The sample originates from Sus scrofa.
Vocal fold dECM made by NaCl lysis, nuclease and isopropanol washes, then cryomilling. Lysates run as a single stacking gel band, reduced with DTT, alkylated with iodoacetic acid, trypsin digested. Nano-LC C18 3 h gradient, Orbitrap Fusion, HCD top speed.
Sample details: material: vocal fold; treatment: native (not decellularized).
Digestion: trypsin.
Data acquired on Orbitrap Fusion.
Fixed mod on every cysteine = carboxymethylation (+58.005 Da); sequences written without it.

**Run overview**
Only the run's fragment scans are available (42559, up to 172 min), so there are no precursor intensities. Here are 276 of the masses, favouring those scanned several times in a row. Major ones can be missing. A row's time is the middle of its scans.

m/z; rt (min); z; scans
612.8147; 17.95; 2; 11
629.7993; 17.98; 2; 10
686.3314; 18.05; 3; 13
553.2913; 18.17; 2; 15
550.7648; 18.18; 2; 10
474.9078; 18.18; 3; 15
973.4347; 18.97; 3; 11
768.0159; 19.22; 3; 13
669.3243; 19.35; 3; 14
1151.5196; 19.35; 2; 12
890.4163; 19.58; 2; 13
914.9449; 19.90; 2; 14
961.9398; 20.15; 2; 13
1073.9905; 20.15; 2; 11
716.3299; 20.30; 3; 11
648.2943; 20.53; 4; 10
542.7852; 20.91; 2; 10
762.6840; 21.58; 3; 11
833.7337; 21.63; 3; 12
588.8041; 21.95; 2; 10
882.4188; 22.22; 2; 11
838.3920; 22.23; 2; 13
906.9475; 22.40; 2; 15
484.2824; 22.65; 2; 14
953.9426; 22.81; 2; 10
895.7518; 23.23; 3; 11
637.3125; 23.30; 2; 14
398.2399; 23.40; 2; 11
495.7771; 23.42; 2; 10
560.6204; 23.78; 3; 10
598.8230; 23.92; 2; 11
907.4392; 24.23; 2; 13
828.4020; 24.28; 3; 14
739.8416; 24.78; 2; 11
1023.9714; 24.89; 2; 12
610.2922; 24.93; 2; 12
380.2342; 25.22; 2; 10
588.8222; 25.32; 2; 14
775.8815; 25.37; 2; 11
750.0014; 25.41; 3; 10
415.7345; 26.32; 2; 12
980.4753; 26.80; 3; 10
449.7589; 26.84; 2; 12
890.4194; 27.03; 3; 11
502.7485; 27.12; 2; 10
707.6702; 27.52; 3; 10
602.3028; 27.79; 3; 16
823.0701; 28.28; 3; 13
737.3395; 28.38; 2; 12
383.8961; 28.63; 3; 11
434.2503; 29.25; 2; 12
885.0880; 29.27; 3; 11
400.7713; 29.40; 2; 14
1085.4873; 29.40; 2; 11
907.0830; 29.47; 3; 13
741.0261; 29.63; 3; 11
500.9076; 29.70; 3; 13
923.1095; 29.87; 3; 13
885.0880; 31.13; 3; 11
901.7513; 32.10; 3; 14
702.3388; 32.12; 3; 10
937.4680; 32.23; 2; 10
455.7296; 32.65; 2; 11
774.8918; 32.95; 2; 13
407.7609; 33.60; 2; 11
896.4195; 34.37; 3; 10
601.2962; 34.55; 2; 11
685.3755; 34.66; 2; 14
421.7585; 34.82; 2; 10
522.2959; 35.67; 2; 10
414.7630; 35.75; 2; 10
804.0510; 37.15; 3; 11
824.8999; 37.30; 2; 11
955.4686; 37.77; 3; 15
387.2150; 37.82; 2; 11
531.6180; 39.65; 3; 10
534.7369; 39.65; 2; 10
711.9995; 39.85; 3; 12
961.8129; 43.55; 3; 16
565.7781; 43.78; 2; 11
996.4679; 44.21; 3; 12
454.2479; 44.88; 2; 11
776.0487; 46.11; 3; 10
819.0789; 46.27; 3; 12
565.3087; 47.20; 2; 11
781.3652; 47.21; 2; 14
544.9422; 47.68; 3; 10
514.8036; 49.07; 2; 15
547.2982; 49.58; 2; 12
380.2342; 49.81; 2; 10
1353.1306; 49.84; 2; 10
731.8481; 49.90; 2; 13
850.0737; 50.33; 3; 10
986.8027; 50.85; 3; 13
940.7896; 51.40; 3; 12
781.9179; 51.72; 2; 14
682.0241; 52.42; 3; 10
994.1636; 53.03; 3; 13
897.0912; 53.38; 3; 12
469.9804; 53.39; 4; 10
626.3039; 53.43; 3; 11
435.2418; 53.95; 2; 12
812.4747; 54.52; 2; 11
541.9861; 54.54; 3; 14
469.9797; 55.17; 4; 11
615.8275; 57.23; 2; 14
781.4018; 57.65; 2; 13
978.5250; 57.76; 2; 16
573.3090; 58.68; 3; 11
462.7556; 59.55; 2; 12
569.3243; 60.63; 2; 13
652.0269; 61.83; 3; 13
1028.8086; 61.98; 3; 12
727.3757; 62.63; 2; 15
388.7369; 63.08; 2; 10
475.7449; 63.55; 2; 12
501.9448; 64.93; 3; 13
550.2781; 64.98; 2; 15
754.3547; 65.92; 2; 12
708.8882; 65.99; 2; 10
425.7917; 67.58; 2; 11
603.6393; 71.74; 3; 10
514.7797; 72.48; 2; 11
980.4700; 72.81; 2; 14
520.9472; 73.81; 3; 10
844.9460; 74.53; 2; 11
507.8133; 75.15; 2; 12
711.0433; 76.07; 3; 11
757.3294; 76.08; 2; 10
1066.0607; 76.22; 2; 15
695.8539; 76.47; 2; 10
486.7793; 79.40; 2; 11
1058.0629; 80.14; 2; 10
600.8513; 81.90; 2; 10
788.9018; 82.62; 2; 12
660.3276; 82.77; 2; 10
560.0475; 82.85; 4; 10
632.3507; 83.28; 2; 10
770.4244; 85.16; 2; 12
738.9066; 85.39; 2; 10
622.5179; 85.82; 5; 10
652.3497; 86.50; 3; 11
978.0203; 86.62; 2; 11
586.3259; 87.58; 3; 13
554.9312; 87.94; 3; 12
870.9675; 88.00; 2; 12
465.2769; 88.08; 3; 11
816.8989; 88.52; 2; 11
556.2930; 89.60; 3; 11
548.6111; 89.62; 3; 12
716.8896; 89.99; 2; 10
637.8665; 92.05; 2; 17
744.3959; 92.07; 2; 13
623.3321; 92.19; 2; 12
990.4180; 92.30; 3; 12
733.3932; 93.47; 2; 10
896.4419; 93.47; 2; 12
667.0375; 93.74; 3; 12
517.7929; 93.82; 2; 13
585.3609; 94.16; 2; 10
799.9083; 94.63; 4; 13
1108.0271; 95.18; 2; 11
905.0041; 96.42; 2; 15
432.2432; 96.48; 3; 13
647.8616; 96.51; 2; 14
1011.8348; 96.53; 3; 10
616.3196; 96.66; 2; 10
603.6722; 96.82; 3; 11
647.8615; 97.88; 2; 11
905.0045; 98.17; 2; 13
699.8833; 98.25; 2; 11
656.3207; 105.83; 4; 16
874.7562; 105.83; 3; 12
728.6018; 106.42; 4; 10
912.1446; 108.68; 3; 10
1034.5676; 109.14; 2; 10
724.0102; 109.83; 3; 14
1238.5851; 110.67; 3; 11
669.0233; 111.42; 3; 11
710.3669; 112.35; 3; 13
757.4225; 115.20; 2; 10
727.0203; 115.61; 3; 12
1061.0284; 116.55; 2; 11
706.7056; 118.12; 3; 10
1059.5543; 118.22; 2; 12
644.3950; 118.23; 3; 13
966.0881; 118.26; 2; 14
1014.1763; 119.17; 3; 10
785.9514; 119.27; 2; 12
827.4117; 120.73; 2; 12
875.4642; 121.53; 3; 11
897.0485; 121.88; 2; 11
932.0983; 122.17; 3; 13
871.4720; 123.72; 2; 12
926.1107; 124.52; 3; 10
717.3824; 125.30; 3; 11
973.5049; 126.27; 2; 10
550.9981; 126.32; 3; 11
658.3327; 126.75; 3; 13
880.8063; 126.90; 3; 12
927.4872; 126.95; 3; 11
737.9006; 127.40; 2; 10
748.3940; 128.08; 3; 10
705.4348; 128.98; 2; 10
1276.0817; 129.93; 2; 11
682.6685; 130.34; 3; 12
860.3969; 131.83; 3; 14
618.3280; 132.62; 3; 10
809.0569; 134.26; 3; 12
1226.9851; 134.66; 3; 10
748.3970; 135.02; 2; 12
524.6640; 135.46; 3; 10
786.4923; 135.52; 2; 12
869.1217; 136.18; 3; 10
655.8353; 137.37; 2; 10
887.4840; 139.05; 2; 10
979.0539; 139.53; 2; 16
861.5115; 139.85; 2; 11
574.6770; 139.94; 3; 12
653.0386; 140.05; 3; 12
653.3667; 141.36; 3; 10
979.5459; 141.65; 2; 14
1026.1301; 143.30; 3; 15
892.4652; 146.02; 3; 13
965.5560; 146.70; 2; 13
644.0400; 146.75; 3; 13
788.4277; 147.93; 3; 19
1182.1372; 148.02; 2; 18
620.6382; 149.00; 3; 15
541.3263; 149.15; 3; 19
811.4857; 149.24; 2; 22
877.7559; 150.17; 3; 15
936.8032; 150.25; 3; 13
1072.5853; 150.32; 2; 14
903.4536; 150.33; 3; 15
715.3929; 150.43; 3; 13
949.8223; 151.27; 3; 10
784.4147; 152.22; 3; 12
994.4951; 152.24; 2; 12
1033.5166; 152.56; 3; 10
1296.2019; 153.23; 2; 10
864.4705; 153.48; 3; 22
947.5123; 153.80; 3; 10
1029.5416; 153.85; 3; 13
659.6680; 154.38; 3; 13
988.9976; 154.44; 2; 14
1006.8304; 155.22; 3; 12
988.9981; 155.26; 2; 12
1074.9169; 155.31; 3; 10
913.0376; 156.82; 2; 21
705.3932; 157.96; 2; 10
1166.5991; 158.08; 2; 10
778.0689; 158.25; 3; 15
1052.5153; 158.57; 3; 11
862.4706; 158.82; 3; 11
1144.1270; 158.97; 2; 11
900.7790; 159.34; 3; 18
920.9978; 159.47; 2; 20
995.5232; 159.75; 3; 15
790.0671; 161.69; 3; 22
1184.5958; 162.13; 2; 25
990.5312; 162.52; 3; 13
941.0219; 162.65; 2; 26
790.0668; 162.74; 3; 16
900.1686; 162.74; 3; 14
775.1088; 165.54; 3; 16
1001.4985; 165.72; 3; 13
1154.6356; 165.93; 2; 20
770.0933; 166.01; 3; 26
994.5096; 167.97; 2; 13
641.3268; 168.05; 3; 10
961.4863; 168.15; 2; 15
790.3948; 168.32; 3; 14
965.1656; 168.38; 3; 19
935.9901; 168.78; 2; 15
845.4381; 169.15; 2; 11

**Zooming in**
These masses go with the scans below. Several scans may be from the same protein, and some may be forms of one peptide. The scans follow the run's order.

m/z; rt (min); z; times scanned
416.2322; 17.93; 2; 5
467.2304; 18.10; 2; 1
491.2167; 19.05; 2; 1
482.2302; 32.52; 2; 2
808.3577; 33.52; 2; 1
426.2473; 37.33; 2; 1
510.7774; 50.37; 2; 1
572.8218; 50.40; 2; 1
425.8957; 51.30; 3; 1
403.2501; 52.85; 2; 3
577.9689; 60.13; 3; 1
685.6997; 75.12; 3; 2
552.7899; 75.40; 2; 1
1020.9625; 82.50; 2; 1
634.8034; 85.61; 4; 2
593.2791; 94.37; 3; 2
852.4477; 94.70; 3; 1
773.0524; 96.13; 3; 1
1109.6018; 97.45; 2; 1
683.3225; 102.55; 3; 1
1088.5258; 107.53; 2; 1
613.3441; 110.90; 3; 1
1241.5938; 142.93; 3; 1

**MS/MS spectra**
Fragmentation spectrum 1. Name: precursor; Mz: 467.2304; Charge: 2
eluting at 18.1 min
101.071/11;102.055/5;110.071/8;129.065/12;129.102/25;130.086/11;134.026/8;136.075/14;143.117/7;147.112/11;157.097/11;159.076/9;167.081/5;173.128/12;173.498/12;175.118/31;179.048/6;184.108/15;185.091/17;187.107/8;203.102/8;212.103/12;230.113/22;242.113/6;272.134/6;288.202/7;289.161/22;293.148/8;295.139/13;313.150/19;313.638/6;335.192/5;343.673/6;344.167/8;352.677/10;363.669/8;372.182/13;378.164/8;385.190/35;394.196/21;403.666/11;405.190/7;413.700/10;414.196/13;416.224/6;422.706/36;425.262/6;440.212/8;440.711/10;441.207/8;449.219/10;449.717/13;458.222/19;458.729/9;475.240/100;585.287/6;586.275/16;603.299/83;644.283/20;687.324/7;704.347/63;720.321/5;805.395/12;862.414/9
Top hit: AGTTQWNR [99%]
Ion assignments: {"101.071": "a2", "129.065": "b2", "159.076": "internal GT", "175.118": "y1", "185.091": "internal TT-18", "203.102": "internal TT", "212.103": "b3-18", "230.113": "b3", "272.134": "y2-17", "289.161": "y2", "313.150": "b4-18", "343.673": "y5-18^2", "344.167": "y5-17^2", "352.677": "y5^2", "394.196": "y6-18^2", "422.706": "y7-18^2", "441.207": "b5-18", "458.222": "precursor-18^2", "475.240": "y3", "585.287": "y4-18", "586.275": "y4-17", "603.299": "y4", "687.324": "y5-17", "704.347": "y5", "805.395": "y6", "862.414": "y7"}

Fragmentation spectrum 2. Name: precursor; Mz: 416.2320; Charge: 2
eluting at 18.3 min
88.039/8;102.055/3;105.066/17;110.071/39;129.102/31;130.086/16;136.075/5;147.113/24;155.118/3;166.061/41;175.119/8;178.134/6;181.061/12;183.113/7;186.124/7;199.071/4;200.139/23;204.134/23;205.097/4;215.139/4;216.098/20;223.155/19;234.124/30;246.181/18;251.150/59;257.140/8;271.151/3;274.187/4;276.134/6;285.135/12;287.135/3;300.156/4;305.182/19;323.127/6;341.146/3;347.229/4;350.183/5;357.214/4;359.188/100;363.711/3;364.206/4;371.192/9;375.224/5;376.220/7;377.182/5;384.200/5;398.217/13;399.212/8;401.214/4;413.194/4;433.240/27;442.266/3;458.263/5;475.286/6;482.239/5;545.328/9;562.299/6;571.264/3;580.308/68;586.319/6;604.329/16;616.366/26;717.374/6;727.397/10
Top hit: IHFGATGK via the M+1 peak [90%]
Ion assignments: {"110.071": "immonium H", "129.102": "y1-18", "130.086": "y1-17", "147.113": "y1", "186.124": "y2-18", "204.134": "y2", "205.097": "internal FG", "223.155": "a2", "251.150": "b2", "257.140": "internal HF-28", "276.134": "internal FGA", "285.135": "internal HF", "305.182": "y3", "350.183": "y7-18^2", "359.188": "y7^2", "376.220": "y4", "377.182": "internal FGAT", "398.217": "b3", "413.194": "internal HFGA", "433.240": "y5", "562.299": "y6-18", "580.308": "y6", "717.374": "y7"}
Apparently also in the isolation window: SQAGIEVK [z=2] - b2 216.098, y2 246.181, b3 287.135, y3 375.224, y5 545.328, y6 616.366

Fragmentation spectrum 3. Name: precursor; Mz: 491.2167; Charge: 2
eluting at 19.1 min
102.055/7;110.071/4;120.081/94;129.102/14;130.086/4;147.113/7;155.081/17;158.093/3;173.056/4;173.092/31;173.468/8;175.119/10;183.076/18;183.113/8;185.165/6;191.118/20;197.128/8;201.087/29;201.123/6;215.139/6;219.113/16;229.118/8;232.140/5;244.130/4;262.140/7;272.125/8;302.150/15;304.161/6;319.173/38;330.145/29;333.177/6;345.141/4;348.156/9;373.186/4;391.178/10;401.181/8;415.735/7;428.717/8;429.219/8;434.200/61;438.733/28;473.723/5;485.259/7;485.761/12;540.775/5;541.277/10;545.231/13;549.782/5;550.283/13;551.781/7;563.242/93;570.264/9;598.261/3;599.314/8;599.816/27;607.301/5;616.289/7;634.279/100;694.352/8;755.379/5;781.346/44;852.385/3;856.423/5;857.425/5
Top hit: EAFAEDSGR [99%]
Ion assignments: {"102.055": "a1", "120.081": "immonium F", "158.093": "y1-17", "173.092": "a2", "175.119": "y1", "183.076": "b2-18", "191.118": "internal AF-28", "201.087": "b2", "219.113": "internal AF", "232.140": "y2", "302.150": "y3-17", "319.173": "y3", "330.145": "b3-18", "348.156": "b3", "391.178": "y7^2", "401.181": "b4-18", "434.200": "y4", "545.231": "y5-18", "563.242": "y5", "634.279": "y6", "781.346": "y7", "852.385": "y8"}

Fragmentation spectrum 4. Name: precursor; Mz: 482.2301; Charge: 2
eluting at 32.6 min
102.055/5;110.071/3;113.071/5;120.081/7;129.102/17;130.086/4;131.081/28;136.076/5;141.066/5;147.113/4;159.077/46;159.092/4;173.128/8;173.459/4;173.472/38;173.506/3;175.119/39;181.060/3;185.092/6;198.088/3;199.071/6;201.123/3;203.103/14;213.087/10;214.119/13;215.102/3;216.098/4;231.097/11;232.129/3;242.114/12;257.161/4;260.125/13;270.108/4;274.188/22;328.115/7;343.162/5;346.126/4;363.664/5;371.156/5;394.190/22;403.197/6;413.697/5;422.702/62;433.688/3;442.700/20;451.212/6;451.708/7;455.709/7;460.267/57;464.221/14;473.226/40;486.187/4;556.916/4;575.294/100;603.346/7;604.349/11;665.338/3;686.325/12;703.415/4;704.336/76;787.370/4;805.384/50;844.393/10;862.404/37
Top hit: TGTEDWVR [99%]
Ion assignments: {"102.055": "immonium E", "131.081": "a2", "141.066": "b2-18", "159.077": "b2", "159.092": "immonium W", "175.119": "y1", "203.103": "internal TE-28", "213.087": "internal TE-18", "231.097": "internal TE", "232.129": "a3", "242.114": "b3-18", "257.161": "y2-17", "260.125": "b3", "274.188": "y2", "328.115": "internal TED-18", "346.126": "internal TED", "371.156": "b4-18", "394.190": "y6-18^2", "403.197": "y6^2", "422.702": "y7-18^2", "460.267": "y3", "473.226": "precursor-18^2", "486.187": "b5-18", "575.294": "y4", "686.325": "y5-18", "704.336": "y5", "787.370": "y6-18", "805.384": "y6", "844.393": "y7-18", "862.404": "y7"}

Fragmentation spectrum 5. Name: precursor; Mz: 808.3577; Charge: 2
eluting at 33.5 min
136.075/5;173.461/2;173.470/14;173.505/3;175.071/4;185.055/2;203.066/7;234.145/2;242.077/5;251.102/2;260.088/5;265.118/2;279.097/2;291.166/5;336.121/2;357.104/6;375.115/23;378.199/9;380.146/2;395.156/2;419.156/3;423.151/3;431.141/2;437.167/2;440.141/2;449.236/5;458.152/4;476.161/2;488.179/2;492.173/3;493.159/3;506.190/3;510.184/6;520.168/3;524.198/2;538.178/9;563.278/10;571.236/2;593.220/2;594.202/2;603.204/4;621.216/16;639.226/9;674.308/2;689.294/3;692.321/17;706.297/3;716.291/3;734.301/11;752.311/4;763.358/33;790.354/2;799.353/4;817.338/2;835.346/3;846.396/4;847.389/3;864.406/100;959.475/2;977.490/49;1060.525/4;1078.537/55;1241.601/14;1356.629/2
Top hit: DSGDYTITAENASGSK [99%]
Ion assignments: {"136.075": "immonium Y", "175.071": "a2", "185.055": "b2-18", "203.066": "b2", "234.145": "y2", "242.077": "b3-18", "251.102": "internal DY-28", "260.088": "b3", "265.118": "internal YT", "279.097": "internal DY", "291.166": "y3", "336.121": "internal GDY", "357.104": "b4-18", "375.115": "b4", "378.199": "y4", "380.146": "internal DYT", "423.151": "internal SGDY", "437.167": "internal GDYT", "449.236": "y5", "510.184": "a5", "520.168": "b5-18", "538.178": "b5", "563.278": "y6", "621.216": "b6-18", "639.226": "b6", "674.308": "y7-18", "692.321": "y7", "734.301": "b7-18", "752.311": "b7", "763.358": "y8", "799.353": "precursor-18^2", "835.346": "b8-18", "846.396": "y9-18", "864.406": "y9", "959.475": "y10-18", "977.490": "y10", "1060.525": "y11-18", "1078.537": "y11", "1241.601": "y12", "1356.629": "y13"}

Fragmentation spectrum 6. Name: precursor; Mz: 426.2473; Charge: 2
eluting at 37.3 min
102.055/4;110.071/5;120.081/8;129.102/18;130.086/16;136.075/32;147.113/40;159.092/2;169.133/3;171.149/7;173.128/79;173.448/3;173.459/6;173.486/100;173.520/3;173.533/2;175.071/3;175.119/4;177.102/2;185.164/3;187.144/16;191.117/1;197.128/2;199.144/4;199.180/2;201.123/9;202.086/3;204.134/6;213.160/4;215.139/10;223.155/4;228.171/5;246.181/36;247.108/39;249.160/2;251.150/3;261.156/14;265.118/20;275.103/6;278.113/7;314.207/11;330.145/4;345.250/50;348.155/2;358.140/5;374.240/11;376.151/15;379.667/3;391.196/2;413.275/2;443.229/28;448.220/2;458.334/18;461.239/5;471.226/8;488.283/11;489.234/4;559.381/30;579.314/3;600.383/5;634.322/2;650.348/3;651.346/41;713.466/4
Top hit: EYTIVVK [50%]; EYTLVVK [50%]
Ion assignments (top candidate): {"102.055": "a1", "129.102": "y1-18", "130.086": "y1-17", "136.075": "immonium Y", "147.113": "y1", "228.171": "y2-18", "246.181": "y2", "265.118": "a2", "275.103": "b2-18", "314.207": "internal TIV", "345.250": "y3", "376.151": "b3-18", "413.275": "internal TIVV", "458.334": "y4", "489.234": "b4-18", "559.381": "y5"}
Apparently also in the isolation window: SLYNLGGK [z=2] - b2 201.123, y2 204.134, y3 261.156, y4 374.240, y5 488.283, y6 651.346

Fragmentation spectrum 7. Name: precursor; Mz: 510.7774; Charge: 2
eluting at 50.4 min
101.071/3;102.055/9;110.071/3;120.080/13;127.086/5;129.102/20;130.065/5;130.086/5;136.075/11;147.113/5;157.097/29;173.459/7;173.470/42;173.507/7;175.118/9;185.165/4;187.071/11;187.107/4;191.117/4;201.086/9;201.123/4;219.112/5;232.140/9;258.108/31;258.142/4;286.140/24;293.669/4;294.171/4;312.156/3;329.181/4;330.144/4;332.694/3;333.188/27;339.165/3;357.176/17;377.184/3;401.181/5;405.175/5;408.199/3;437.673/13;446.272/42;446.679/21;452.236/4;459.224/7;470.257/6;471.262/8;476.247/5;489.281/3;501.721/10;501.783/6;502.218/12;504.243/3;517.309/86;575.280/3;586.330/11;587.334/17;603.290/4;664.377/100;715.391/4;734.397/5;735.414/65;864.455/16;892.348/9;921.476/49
Top hit: VGEAFALTGR [99%]
Ion assignments: {"102.055": "immonium E", "120.080": "immonium F", "129.102": "a2", "157.097": "b2", "175.118": "y1", "187.071": "internal GE", "191.117": "internal AF-28", "201.086": "internal EA", "219.112": "internal AF", "232.140": "y2", "258.108": "internal GEA", "258.142": "a3", "286.140": "b3", "329.181": "a4", "332.694": "y6^2", "333.188": "y3", "339.165": "b4-18", "357.176": "b4", "405.175": "internal GEAF", "446.272": "y4", "452.236": "y9-18^2", "476.247": "a5", "504.243": "b5", "517.309": "y5", "575.280": "b6", "664.377": "y6", "735.414": "y7", "864.455": "y8", "921.476": "y9"}

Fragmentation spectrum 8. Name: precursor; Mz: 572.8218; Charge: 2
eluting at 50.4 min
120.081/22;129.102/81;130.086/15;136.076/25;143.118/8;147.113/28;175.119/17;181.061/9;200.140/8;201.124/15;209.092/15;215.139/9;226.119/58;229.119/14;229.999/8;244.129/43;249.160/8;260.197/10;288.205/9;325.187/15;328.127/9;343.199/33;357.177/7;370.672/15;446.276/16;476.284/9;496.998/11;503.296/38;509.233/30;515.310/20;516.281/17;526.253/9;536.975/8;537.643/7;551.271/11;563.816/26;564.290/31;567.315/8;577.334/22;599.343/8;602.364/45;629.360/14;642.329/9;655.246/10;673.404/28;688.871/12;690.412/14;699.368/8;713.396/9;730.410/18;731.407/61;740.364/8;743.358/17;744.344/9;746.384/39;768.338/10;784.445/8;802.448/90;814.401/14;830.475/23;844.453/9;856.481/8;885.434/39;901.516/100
Top hit: DKVEVQWLK [99%]
Ion assignments: {"129.102": "y1-18", "130.086": "y1-17", "147.113": "y1", "226.119": "b2-18", "244.129": "b2", "260.197": "y2", "325.187": "b3-18", "343.199": "b3", "357.177": "internal EVQ", "446.276": "y3", "515.310": "y8^2", "563.816": "precursor-18^2", "673.404": "y5", "699.368": "b6", "802.448": "y6", "901.516": "y7"}
Apparently also in the isolation window: KEIDQEAAVEVSQLR [z=3] - y1 175.119, y2 288.205, y4 503.296, y5 602.364, y6 731.407, b6 743.358, b7 814.401, y7 830.475, b8 885.434

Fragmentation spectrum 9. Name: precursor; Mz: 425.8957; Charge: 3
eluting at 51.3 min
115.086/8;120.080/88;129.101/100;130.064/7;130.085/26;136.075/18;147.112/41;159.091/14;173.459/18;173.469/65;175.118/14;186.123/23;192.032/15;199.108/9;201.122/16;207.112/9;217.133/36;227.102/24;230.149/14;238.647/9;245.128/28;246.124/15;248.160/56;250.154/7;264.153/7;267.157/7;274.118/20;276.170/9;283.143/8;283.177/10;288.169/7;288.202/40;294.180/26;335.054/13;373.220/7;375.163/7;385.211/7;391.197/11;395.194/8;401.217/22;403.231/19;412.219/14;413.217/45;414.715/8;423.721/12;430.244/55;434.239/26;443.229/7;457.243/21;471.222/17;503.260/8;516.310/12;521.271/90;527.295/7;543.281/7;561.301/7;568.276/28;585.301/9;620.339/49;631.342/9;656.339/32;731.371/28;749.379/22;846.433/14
Top hit: GKPFPEVSWTK [99%]
Ion assignments: {"120.080": "immonium F", "129.101": "y1-18", "130.085": "y1-17", "147.112": "y1", "159.091": "immonium W", "186.123": "b2", "199.108": "internal PE-28", "207.112": "b4-17^2", "217.133": "internal PF-28", "227.102": "internal PE", "230.149": "y2-18", "245.128": "internal PF", "246.124": "internal SW-28", "248.160": "y2", "264.153": "b5^2", "274.118": "internal SW", "283.177": "b3", "373.220": "internal KPF", "375.163": "internal SWT", "413.217": "b4-17", "414.715": "y7-18^2", "423.721": "y7^2", "430.244": "b4", "434.239": "y3", "471.222": "internal PFPE", "503.260": "y4-18", "521.271": "y4", "527.295": "b5", "620.339": "y5", "656.339": "b6", "731.371": "y6-18", "749.379": "y6", "846.433": "y7"}
Apparently also in the isolation window: FKDLGEQYFK [z=3] - b2 276.170, y2 294.180, b3 391.197, y3 457.243, b5 561.301, y4 585.301

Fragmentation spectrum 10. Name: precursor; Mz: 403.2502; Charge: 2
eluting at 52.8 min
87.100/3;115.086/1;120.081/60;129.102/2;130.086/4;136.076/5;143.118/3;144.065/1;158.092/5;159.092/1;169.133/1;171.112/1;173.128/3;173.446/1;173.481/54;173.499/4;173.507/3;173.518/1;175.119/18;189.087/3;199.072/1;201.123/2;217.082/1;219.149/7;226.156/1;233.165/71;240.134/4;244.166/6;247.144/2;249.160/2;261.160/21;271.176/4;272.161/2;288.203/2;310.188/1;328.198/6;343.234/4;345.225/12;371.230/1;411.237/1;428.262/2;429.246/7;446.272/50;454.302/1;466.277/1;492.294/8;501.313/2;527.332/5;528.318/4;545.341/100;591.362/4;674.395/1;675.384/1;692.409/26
Top hit: LFVTGIR [99%]
Ion assignments: {"120.081": "immonium F", "143.118": "internal GI-28", "158.092": "y1-17", "171.112": "internal GI", "173.128": "internal VT-28", "175.119": "y1", "201.123": "internal VT", "219.149": "internal FV-28", "233.165": "a2", "247.144": "internal FV", "261.160": "b2", "271.176": "y2-17", "272.161": "internal TGI", "288.203": "y2", "328.198": "y3-17", "345.225": "y3", "371.230": "internal VTGI", "428.262": "y4-18", "429.246": "y4-17", "446.272": "y4", "527.332": "y5-18", "528.318": "y5-17", "545.341": "y5", "674.395": "y6-18", "675.384": "y6-17", "692.409": "y6"}

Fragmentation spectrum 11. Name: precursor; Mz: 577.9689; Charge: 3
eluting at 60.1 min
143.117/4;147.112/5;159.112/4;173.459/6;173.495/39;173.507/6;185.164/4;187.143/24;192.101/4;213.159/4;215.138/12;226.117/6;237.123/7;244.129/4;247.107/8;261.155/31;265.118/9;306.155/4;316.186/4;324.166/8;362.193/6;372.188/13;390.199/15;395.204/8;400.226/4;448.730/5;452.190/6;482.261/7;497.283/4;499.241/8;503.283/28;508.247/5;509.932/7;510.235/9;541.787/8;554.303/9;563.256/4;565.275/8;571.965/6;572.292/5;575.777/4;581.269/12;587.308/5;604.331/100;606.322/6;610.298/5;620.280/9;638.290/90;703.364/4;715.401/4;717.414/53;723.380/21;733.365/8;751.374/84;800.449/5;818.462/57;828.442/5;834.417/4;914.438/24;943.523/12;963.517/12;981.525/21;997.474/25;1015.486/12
Top hit: SVHADAGIYTITLENK [99%]
Ion assignments: {"147.112": "y1", "159.112": "a2", "187.143": "internal TI-28", "215.138": "internal TI", "237.123": "internal YT-28", "244.129": "y2-17", "247.107": "internal YT-18", "261.155": "y2", "265.118": "internal YT", "306.155": "b3-18", "316.186": "internal TIT", "324.166": "b3", "372.188": "y3-18", "390.199": "y3", "395.204": "b4", "482.261": "y8-18^2", "499.241": "b10-18^2", "503.283": "y4", "508.247": "b10^2", "510.235": "b5", "563.256": "b6-18", "571.965": "precursor-18^3", "572.292": "precursor-17^3", "581.269": "b6", "587.308": "y5-17", "604.331": "y5", "610.298": "a7", "620.280": "b7-18", "638.290": "b7", "717.414": "y6", "723.380": "a8", "733.365": "b8-18", "751.374": "b8", "800.449": "y7-18", "818.462": "y7", "914.438": "b9", "963.517": "y8-18", "981.525": "y8", "997.474": "b10-18", "1015.486": "b10"}

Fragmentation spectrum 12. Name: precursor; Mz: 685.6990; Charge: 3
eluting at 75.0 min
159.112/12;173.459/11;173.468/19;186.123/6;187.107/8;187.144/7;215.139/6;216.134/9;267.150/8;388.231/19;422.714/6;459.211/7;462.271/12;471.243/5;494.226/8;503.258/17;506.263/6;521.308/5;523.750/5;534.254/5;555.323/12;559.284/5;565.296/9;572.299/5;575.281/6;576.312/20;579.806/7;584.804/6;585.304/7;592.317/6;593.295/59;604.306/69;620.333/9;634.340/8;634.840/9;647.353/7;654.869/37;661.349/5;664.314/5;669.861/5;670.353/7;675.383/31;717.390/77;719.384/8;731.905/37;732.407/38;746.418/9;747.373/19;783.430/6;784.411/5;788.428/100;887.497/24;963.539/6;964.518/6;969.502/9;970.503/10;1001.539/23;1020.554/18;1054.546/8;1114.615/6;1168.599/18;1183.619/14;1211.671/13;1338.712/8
Top hit: SKYDVPGPPLNVAITDVNR [99%]
Ion assignments: {"187.144": "internal IT-28", "215.139": "internal IT", "216.134": "b2", "388.231": "y3", "422.714": "b8^2", "462.271": "internal PGPPL", "471.243": "b9^2", "494.226": "b4", "503.258": "y4", "506.263": "internal KYDV", "521.308": "internal PPLNV", "565.296": "a5", "575.281": "b5-18", "576.312": "internal PGPPLN", "584.804": "b11^2", "585.304": "b11^2 iso1", "593.295": "b5", "604.306": "y5", "634.340": "b12^2", "634.840": "b12^2 iso1", "654.869": "y12^2", "661.349": "b13-17^2", "669.861": "b13^2", "717.390": "y6", "731.905": "y14^2", "732.407": "y14^2 iso1", "747.373": "b7", "788.428": "y7", "887.497": "y8", "1001.539": "y9", "1114.615": "y10", "1168.599": "b11", "1211.671": "y11", "1338.712": "b13"}

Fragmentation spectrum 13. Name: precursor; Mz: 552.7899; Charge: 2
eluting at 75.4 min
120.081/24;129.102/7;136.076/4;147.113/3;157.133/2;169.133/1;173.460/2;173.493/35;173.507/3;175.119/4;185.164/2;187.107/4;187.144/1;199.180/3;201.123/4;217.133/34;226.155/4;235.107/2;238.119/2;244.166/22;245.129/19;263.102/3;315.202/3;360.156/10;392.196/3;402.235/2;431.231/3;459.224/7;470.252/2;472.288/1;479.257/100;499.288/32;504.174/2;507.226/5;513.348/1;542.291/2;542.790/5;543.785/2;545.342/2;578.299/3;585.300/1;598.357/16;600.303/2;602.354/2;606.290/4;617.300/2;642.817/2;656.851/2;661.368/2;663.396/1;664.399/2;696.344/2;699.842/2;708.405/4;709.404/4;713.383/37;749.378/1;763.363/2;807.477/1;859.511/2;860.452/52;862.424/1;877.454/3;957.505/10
Top hit: FPFDVPSAPK [99%]
Ion assignments: {"120.081": "immonium F", "129.102": "y1-18", "147.113": "y1", "217.133": "a2", "226.155": "y2-18", "235.107": "internal FD-28", "244.166": "y2", "245.129": "b2", "263.102": "internal FD", "315.202": "y3", "360.156": "internal PFD", "392.196": "b3", "402.235": "y4", "459.224": "internal PFDV", "470.252": "y9-18^2", "479.257": "y9^2", "499.288": "y5", "507.226": "b4", "543.785": "precursor-18^2", "578.299": "a5", "598.357": "y6", "606.290": "b5", "713.383": "y7", "860.452": "y8", "957.505": "y9"}

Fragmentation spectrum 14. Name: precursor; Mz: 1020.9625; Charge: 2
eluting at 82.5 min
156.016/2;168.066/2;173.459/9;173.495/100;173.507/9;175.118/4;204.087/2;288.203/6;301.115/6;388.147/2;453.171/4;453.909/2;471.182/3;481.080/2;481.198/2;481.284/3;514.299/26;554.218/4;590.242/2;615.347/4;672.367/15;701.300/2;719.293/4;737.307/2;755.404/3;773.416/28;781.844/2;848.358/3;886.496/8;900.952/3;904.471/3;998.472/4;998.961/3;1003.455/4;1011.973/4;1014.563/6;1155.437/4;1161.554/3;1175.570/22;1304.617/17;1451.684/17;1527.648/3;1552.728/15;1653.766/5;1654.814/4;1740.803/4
Top hit: N(deam)GQSTTFECQITGTPEIR [98%]
Ion assignments: {"175.118": "y1", "288.203": "y2", "301.115": "b3", "388.147": "b4", "471.182": "b5-18", "514.299": "y4", "590.242": "b6", "615.347": "y5", "672.367": "y6", "719.293": "b7-18", "737.307": "b7", "755.404": "y7-18", "773.416": "y7", "886.496": "y8", "1014.563": "y9", "1155.437": "b10", "1175.570": "y10", "1304.617": "y11", "1451.684": "y12", "1527.648": "b14", "1552.728": "y13", "1653.766": "y14", "1740.803": "y15"}

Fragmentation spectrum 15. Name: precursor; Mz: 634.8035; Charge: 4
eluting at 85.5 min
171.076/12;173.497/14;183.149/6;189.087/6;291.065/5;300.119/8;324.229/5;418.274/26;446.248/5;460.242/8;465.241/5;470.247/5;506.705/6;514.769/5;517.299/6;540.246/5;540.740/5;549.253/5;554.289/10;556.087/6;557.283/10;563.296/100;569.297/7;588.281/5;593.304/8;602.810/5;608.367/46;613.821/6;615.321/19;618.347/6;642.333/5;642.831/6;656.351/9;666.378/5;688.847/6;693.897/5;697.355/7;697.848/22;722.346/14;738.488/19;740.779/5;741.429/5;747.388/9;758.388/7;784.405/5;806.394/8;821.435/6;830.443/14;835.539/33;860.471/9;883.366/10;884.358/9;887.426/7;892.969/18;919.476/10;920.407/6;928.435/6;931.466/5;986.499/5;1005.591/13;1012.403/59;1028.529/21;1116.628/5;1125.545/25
Top hit: GADVHLECELQGTPPFQVSWHK [99%]
Ion assignments: {"291.065": "internal EC", "470.247": "y3", "506.705": "b9^2", "514.769": "y8^2", "554.289": "y9-18^2", "557.283": "y4", "563.296": "y9^2", "593.304": "b6", "613.821": "y10^2", "642.333": "y11^2", "642.831": "y11^2 iso1", "656.351": "y5", "697.355": "y12-18^2", "697.848": "y12-17^2", "722.346": "b7", "784.405": "y6", "883.366": "b8", "1012.403": "b9", "1028.529": "y8"}

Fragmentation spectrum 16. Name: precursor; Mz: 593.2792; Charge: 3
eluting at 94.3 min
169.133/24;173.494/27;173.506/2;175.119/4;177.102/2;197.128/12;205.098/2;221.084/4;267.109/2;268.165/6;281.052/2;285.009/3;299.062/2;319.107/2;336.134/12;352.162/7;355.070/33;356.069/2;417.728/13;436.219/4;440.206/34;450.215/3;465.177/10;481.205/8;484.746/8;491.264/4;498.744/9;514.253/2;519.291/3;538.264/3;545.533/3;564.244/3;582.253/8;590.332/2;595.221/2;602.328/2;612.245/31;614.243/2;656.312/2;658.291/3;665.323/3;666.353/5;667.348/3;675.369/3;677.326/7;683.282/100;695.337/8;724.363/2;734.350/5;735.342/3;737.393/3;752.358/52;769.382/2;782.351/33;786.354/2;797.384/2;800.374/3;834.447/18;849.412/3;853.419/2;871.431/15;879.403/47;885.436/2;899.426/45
Top hit: DVHETLGFPVAFECR [99%]
Ion assignments: {"169.133": "internal PV-28", "175.119": "y1", "177.102": "internal GF-28", "197.128": "internal PV", "205.098": "internal GF", "267.109": "internal HE", "268.165": "internal PVA", "319.107": "y2-17", "336.134": "y2", "352.162": "b3", "440.206": "y7^2", "450.215": "b8^2", "465.177": "y3", "481.205": "b4", "498.744": "b9^2", "564.244": "b5-18", "582.253": "b5", "595.221": "y4-17", "612.245": "y4", "677.326": "b6-18", "683.282": "y5", "695.337": "b6", "724.363": "a7", "734.350": "b7-18", "752.358": "b7", "782.351": "y6", "871.431": "a8", "879.403": "y7", "899.426": "b8"}

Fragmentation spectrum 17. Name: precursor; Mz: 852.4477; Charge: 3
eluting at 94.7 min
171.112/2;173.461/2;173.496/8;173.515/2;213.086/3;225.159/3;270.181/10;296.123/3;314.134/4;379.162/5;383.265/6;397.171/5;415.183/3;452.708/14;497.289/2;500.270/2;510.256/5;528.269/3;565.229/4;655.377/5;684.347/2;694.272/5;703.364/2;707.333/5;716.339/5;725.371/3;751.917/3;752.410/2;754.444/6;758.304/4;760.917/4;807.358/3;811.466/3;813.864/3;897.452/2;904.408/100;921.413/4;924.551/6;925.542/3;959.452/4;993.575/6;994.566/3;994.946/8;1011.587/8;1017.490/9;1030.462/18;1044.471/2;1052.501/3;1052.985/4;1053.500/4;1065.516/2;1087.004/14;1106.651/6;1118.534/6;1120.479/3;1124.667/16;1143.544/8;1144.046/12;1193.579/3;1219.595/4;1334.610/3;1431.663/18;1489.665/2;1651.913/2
Top hit: VKAENIVGLSLPDTTIPIECQEK [99%]
Ion assignments: {"171.112": "internal GL", "213.086": "internal PD", "270.181": "internal IVG", "296.123": "internal PDT-18", "314.134": "internal PDT", "383.265": "internal IVGL", "415.183": "internal PDTT", "452.708": "y7^2", "497.289": "b10-18^2", "528.269": "internal PDTTI", "565.229": "y4", "655.377": "b6", "694.272": "y5", "707.333": "y12-18^2", "716.339": "y12^2", "754.444": "b7", "758.304": "internal PIECQE", "760.917": "b15-18^2", "807.358": "y6", "811.466": "b8", "904.408": "y7", "924.551": "b9", "993.575": "b10-18", "994.566": "b10-17", "1011.587": "b10", "1017.490": "y8", "1106.651": "b11-18", "1118.534": "y9", "1124.667": "b11", "1219.595": "y10", "1334.610": "y11", "1431.663": "y12", "1651.913": "b16"}

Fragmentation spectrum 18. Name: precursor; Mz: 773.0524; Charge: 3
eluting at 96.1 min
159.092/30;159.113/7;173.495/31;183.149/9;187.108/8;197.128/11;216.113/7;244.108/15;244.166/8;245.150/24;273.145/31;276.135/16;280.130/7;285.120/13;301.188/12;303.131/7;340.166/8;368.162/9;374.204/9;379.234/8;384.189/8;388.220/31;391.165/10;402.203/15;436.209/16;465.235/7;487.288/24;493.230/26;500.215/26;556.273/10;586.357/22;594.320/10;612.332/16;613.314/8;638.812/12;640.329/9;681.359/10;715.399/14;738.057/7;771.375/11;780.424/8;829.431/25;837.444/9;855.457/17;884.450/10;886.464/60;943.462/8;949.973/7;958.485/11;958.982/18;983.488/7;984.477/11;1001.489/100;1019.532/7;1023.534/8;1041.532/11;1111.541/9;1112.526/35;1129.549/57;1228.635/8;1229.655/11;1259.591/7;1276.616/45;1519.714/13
Top hit: VSGSAPISVGWFQDGNEVVSGPK [99%]
Ion assignments: {"159.092": "immonium W", "159.113": "a2", "187.108": "b2", "216.113": "internal GW-28", "244.108": "internal GW", "244.166": "y2", "276.135": "internal FQ", "301.188": "y3", "303.131": "internal SGSA", "374.204": "a5", "384.189": "b5-18", "388.220": "y4", "402.203": "b5", "487.288": "y5", "556.273": "y11-18^2", "586.357": "y6", "594.320": "b7-18", "612.332": "b7", "638.812": "y12^2", "681.359": "b8-18", "715.399": "y7", "780.424": "b9-18", "837.444": "b10-18", "855.457": "b10", "886.464": "y9", "949.973": "y18-17^2", "958.485": "y18^2", "958.982": "y18^2 iso1", "983.488": "y10-18", "1001.489": "y10", "1023.534": "b11-18", "1041.532": "b11", "1111.541": "y11-18", "1112.526": "y11-17", "1129.549": "y11", "1259.591": "y12-17", "1276.616": "y12", "1519.714": "y14"}

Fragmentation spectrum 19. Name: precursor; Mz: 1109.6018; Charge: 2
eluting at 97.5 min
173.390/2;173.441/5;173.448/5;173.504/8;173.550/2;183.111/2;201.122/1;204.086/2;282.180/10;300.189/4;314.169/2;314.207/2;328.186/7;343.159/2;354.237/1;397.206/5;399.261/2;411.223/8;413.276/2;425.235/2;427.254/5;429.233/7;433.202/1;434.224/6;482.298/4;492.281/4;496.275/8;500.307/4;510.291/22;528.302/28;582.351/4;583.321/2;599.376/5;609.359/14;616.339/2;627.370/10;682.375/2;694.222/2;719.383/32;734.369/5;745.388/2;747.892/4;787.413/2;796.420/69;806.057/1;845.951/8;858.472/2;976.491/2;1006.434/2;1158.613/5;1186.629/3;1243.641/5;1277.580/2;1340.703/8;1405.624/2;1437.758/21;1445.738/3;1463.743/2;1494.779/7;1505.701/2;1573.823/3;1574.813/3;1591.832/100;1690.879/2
Top hit: VTVLDVPGPPGPIEISNVSAEK [99%]
Ion assignments: {"183.111": "b2-18", "201.122": "b2", "282.180": "b3-18", "300.189": "b3", "314.207": "internal TVL", "328.186": "internal VLD", "397.206": "internal GPIE", "413.276": "b4", "427.254": "internal VLDV", "429.233": "internal TVLD", "434.224": "y4", "500.307": "a5", "510.291": "b5-18", "528.302": "b5", "599.376": "a6", "609.359": "b6-18", "627.370": "b6", "719.383": "y14^2", "734.369": "y7", "747.892": "y15^2", "787.413": "y16-18^2", "796.420": "y16^2", "845.951": "y17^2", "976.491": "y9", "1186.629": "y11", "1243.641": "y12", "1340.703": "y13", "1437.758": "y14", "1494.779": "y15", "1573.823": "y16-18", "1574.813": "y16-17", "1591.832": "y16"}

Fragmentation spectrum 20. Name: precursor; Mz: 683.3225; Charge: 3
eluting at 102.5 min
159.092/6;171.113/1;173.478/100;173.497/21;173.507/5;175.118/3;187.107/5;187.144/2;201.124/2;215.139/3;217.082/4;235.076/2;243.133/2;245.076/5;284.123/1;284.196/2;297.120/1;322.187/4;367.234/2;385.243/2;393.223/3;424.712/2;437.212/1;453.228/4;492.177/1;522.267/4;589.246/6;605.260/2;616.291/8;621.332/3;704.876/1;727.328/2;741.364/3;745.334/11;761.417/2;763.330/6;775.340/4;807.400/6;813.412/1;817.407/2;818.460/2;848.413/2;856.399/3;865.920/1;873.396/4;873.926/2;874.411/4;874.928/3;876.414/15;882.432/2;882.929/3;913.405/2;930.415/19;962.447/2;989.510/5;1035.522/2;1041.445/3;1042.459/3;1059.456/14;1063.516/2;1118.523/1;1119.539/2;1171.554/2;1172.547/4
Top hit: SKCDITGLLEGQEYMFR [99%]
Ion assignments: {"175.118": "y1", "284.196": "internal GLL", "322.187": "y2", "385.243": "internal ITGL", "453.228": "y3", "492.177": "b4", "605.260": "b5", "616.291": "y4", "727.328": "y5-18", "745.334": "y5", "763.330": "b7", "873.396": "y6", "876.414": "b8", "930.415": "y7", "1041.445": "y8-18", "1059.456": "y8", "1172.547": "y9"}

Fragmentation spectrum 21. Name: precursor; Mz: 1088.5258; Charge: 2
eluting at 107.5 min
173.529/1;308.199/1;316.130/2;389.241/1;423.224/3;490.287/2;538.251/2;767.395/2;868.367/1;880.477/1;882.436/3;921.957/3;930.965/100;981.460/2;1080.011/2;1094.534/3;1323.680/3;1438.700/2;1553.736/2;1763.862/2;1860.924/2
Top hit: WEPPLDDGGSEIINYTLEK [99%]
Ion assignments: {"308.199": "internal PPL", "316.130": "b2", "389.241": "y3", "423.224": "internal PPLD", "490.287": "y4", "538.251": "internal PPLDD", "767.395": "y6", "880.477": "y7", "882.436": "y16^2", "921.957": "y17-18^2", "930.965": "y17^2", "1080.011": "precursor-17^2", "1323.680": "y12", "1438.700": "y13", "1553.736": "y14", "1763.862": "y16", "1860.924": "y17"}

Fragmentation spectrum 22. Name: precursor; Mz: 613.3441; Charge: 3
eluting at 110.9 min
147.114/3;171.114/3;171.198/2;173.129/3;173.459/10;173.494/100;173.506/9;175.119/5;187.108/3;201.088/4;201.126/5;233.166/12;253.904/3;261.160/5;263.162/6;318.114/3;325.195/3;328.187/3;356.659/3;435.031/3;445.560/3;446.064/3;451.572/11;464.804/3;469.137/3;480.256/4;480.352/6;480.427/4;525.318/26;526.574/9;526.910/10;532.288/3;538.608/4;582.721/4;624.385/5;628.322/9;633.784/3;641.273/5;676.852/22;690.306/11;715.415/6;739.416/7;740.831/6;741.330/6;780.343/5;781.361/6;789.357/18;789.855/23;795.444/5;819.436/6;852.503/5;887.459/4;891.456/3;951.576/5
Top hit: AEAFINLQVIDVPGPVR [90%]
Ion assignments: {"175.119": "y1", "201.088": "b2", "263.162": "y5^2", "525.318": "y5", "532.288": "b5", "624.385": "y6", "628.322": "b6-18", "739.416": "y7", "852.503": "y8", "887.459": "b8", "951.576": "y9"}

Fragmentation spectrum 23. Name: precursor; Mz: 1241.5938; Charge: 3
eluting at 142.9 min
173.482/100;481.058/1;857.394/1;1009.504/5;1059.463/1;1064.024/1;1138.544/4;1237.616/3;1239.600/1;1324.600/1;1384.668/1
Top hit: VSAENEAGVSDPSEILGPLTADDAFVEPTMDLSAFK [60%]
Ion assignments: {"857.394": "b9", "1009.504": "y9", "1059.463": "b11", "1138.544": "y10", "1237.616": "y11", "1384.668": "y12"}

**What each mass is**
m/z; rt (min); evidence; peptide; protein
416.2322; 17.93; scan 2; IHFGATGK via the M+1 peak; MYH7
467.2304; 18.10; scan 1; AGTTQWNR; Titin (A0A480SN35)
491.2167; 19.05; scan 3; EAFAEDSGR; a variant or close relative of Titin (A0A480SN35)
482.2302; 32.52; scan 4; TGTEDWVR; Titin (A0A480SN35)
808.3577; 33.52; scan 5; DSGDYTITAENASGSK; Titin (A0A480SN35)
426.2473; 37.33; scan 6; EYTIVVK (I or L uncertain); Titin (A0A480SN35)
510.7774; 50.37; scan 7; VGEAFALTGR; Titin (A0A480SN35)
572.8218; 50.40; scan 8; DKVEVQWLK; Titin (A0A480SN35)
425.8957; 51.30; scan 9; GKPFPEVSWTK; Titin (A0A480SN35)
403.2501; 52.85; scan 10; LFVTGIR; Titin (A0A480SN35)
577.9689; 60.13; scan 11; SVHADAGIYTITLENK; Titin (A0A480SN35)
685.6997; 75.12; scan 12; SKYDVPGPPLNVAITDVNR; Titin (A0A480SN35)
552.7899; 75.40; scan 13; FPFDVPSAPK; Titin (A0A480SN35)
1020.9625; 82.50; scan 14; N(deam)GQSTTFECQITGTPEIR; Titin (A0A480SN35)
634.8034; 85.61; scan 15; GADVHLECELQGTPPFQVSWHK; Titin (A0A480SN35)
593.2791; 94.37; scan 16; DVHETLGFPVAFECR; Titin (A0A480SN35)
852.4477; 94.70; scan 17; VKAENIVGLSLPDTTIPIECQEK; Titin (A0A480SN35)
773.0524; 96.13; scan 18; VSGSAPISVGWFQDGNEVVSGPK; Titin (A0A480SN35)
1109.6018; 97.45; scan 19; VTVLDVPGPPGPIEISNVSAEK; Titin (A0A480SN35)
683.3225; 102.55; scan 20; SKCDITGLLEGQEYMFR; Titin (A0A480SN35)
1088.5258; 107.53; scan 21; WEPPLDDGGSEIINYTLEK; Titin (A0A480SN35)
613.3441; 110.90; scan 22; AEAFINLQVIDVPGPVR; Titin (A0A480SN35)
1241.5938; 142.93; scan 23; VSAENEAGVSDPSEILGPLTADDAFVEPTMDLSAFK (uncertain); Titin (A0A480SN35), if the peptide is right

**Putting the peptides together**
- Scans 1, 3, 4, 5, 6, 7, 8, 9, 10, 11, 12, 13, 14, 15, 16, 17, 18, 19, 20, 21 and 22: 21 peptides of Titin (A0A480SN35) or of its close relatives. Scan 23 may belong here too.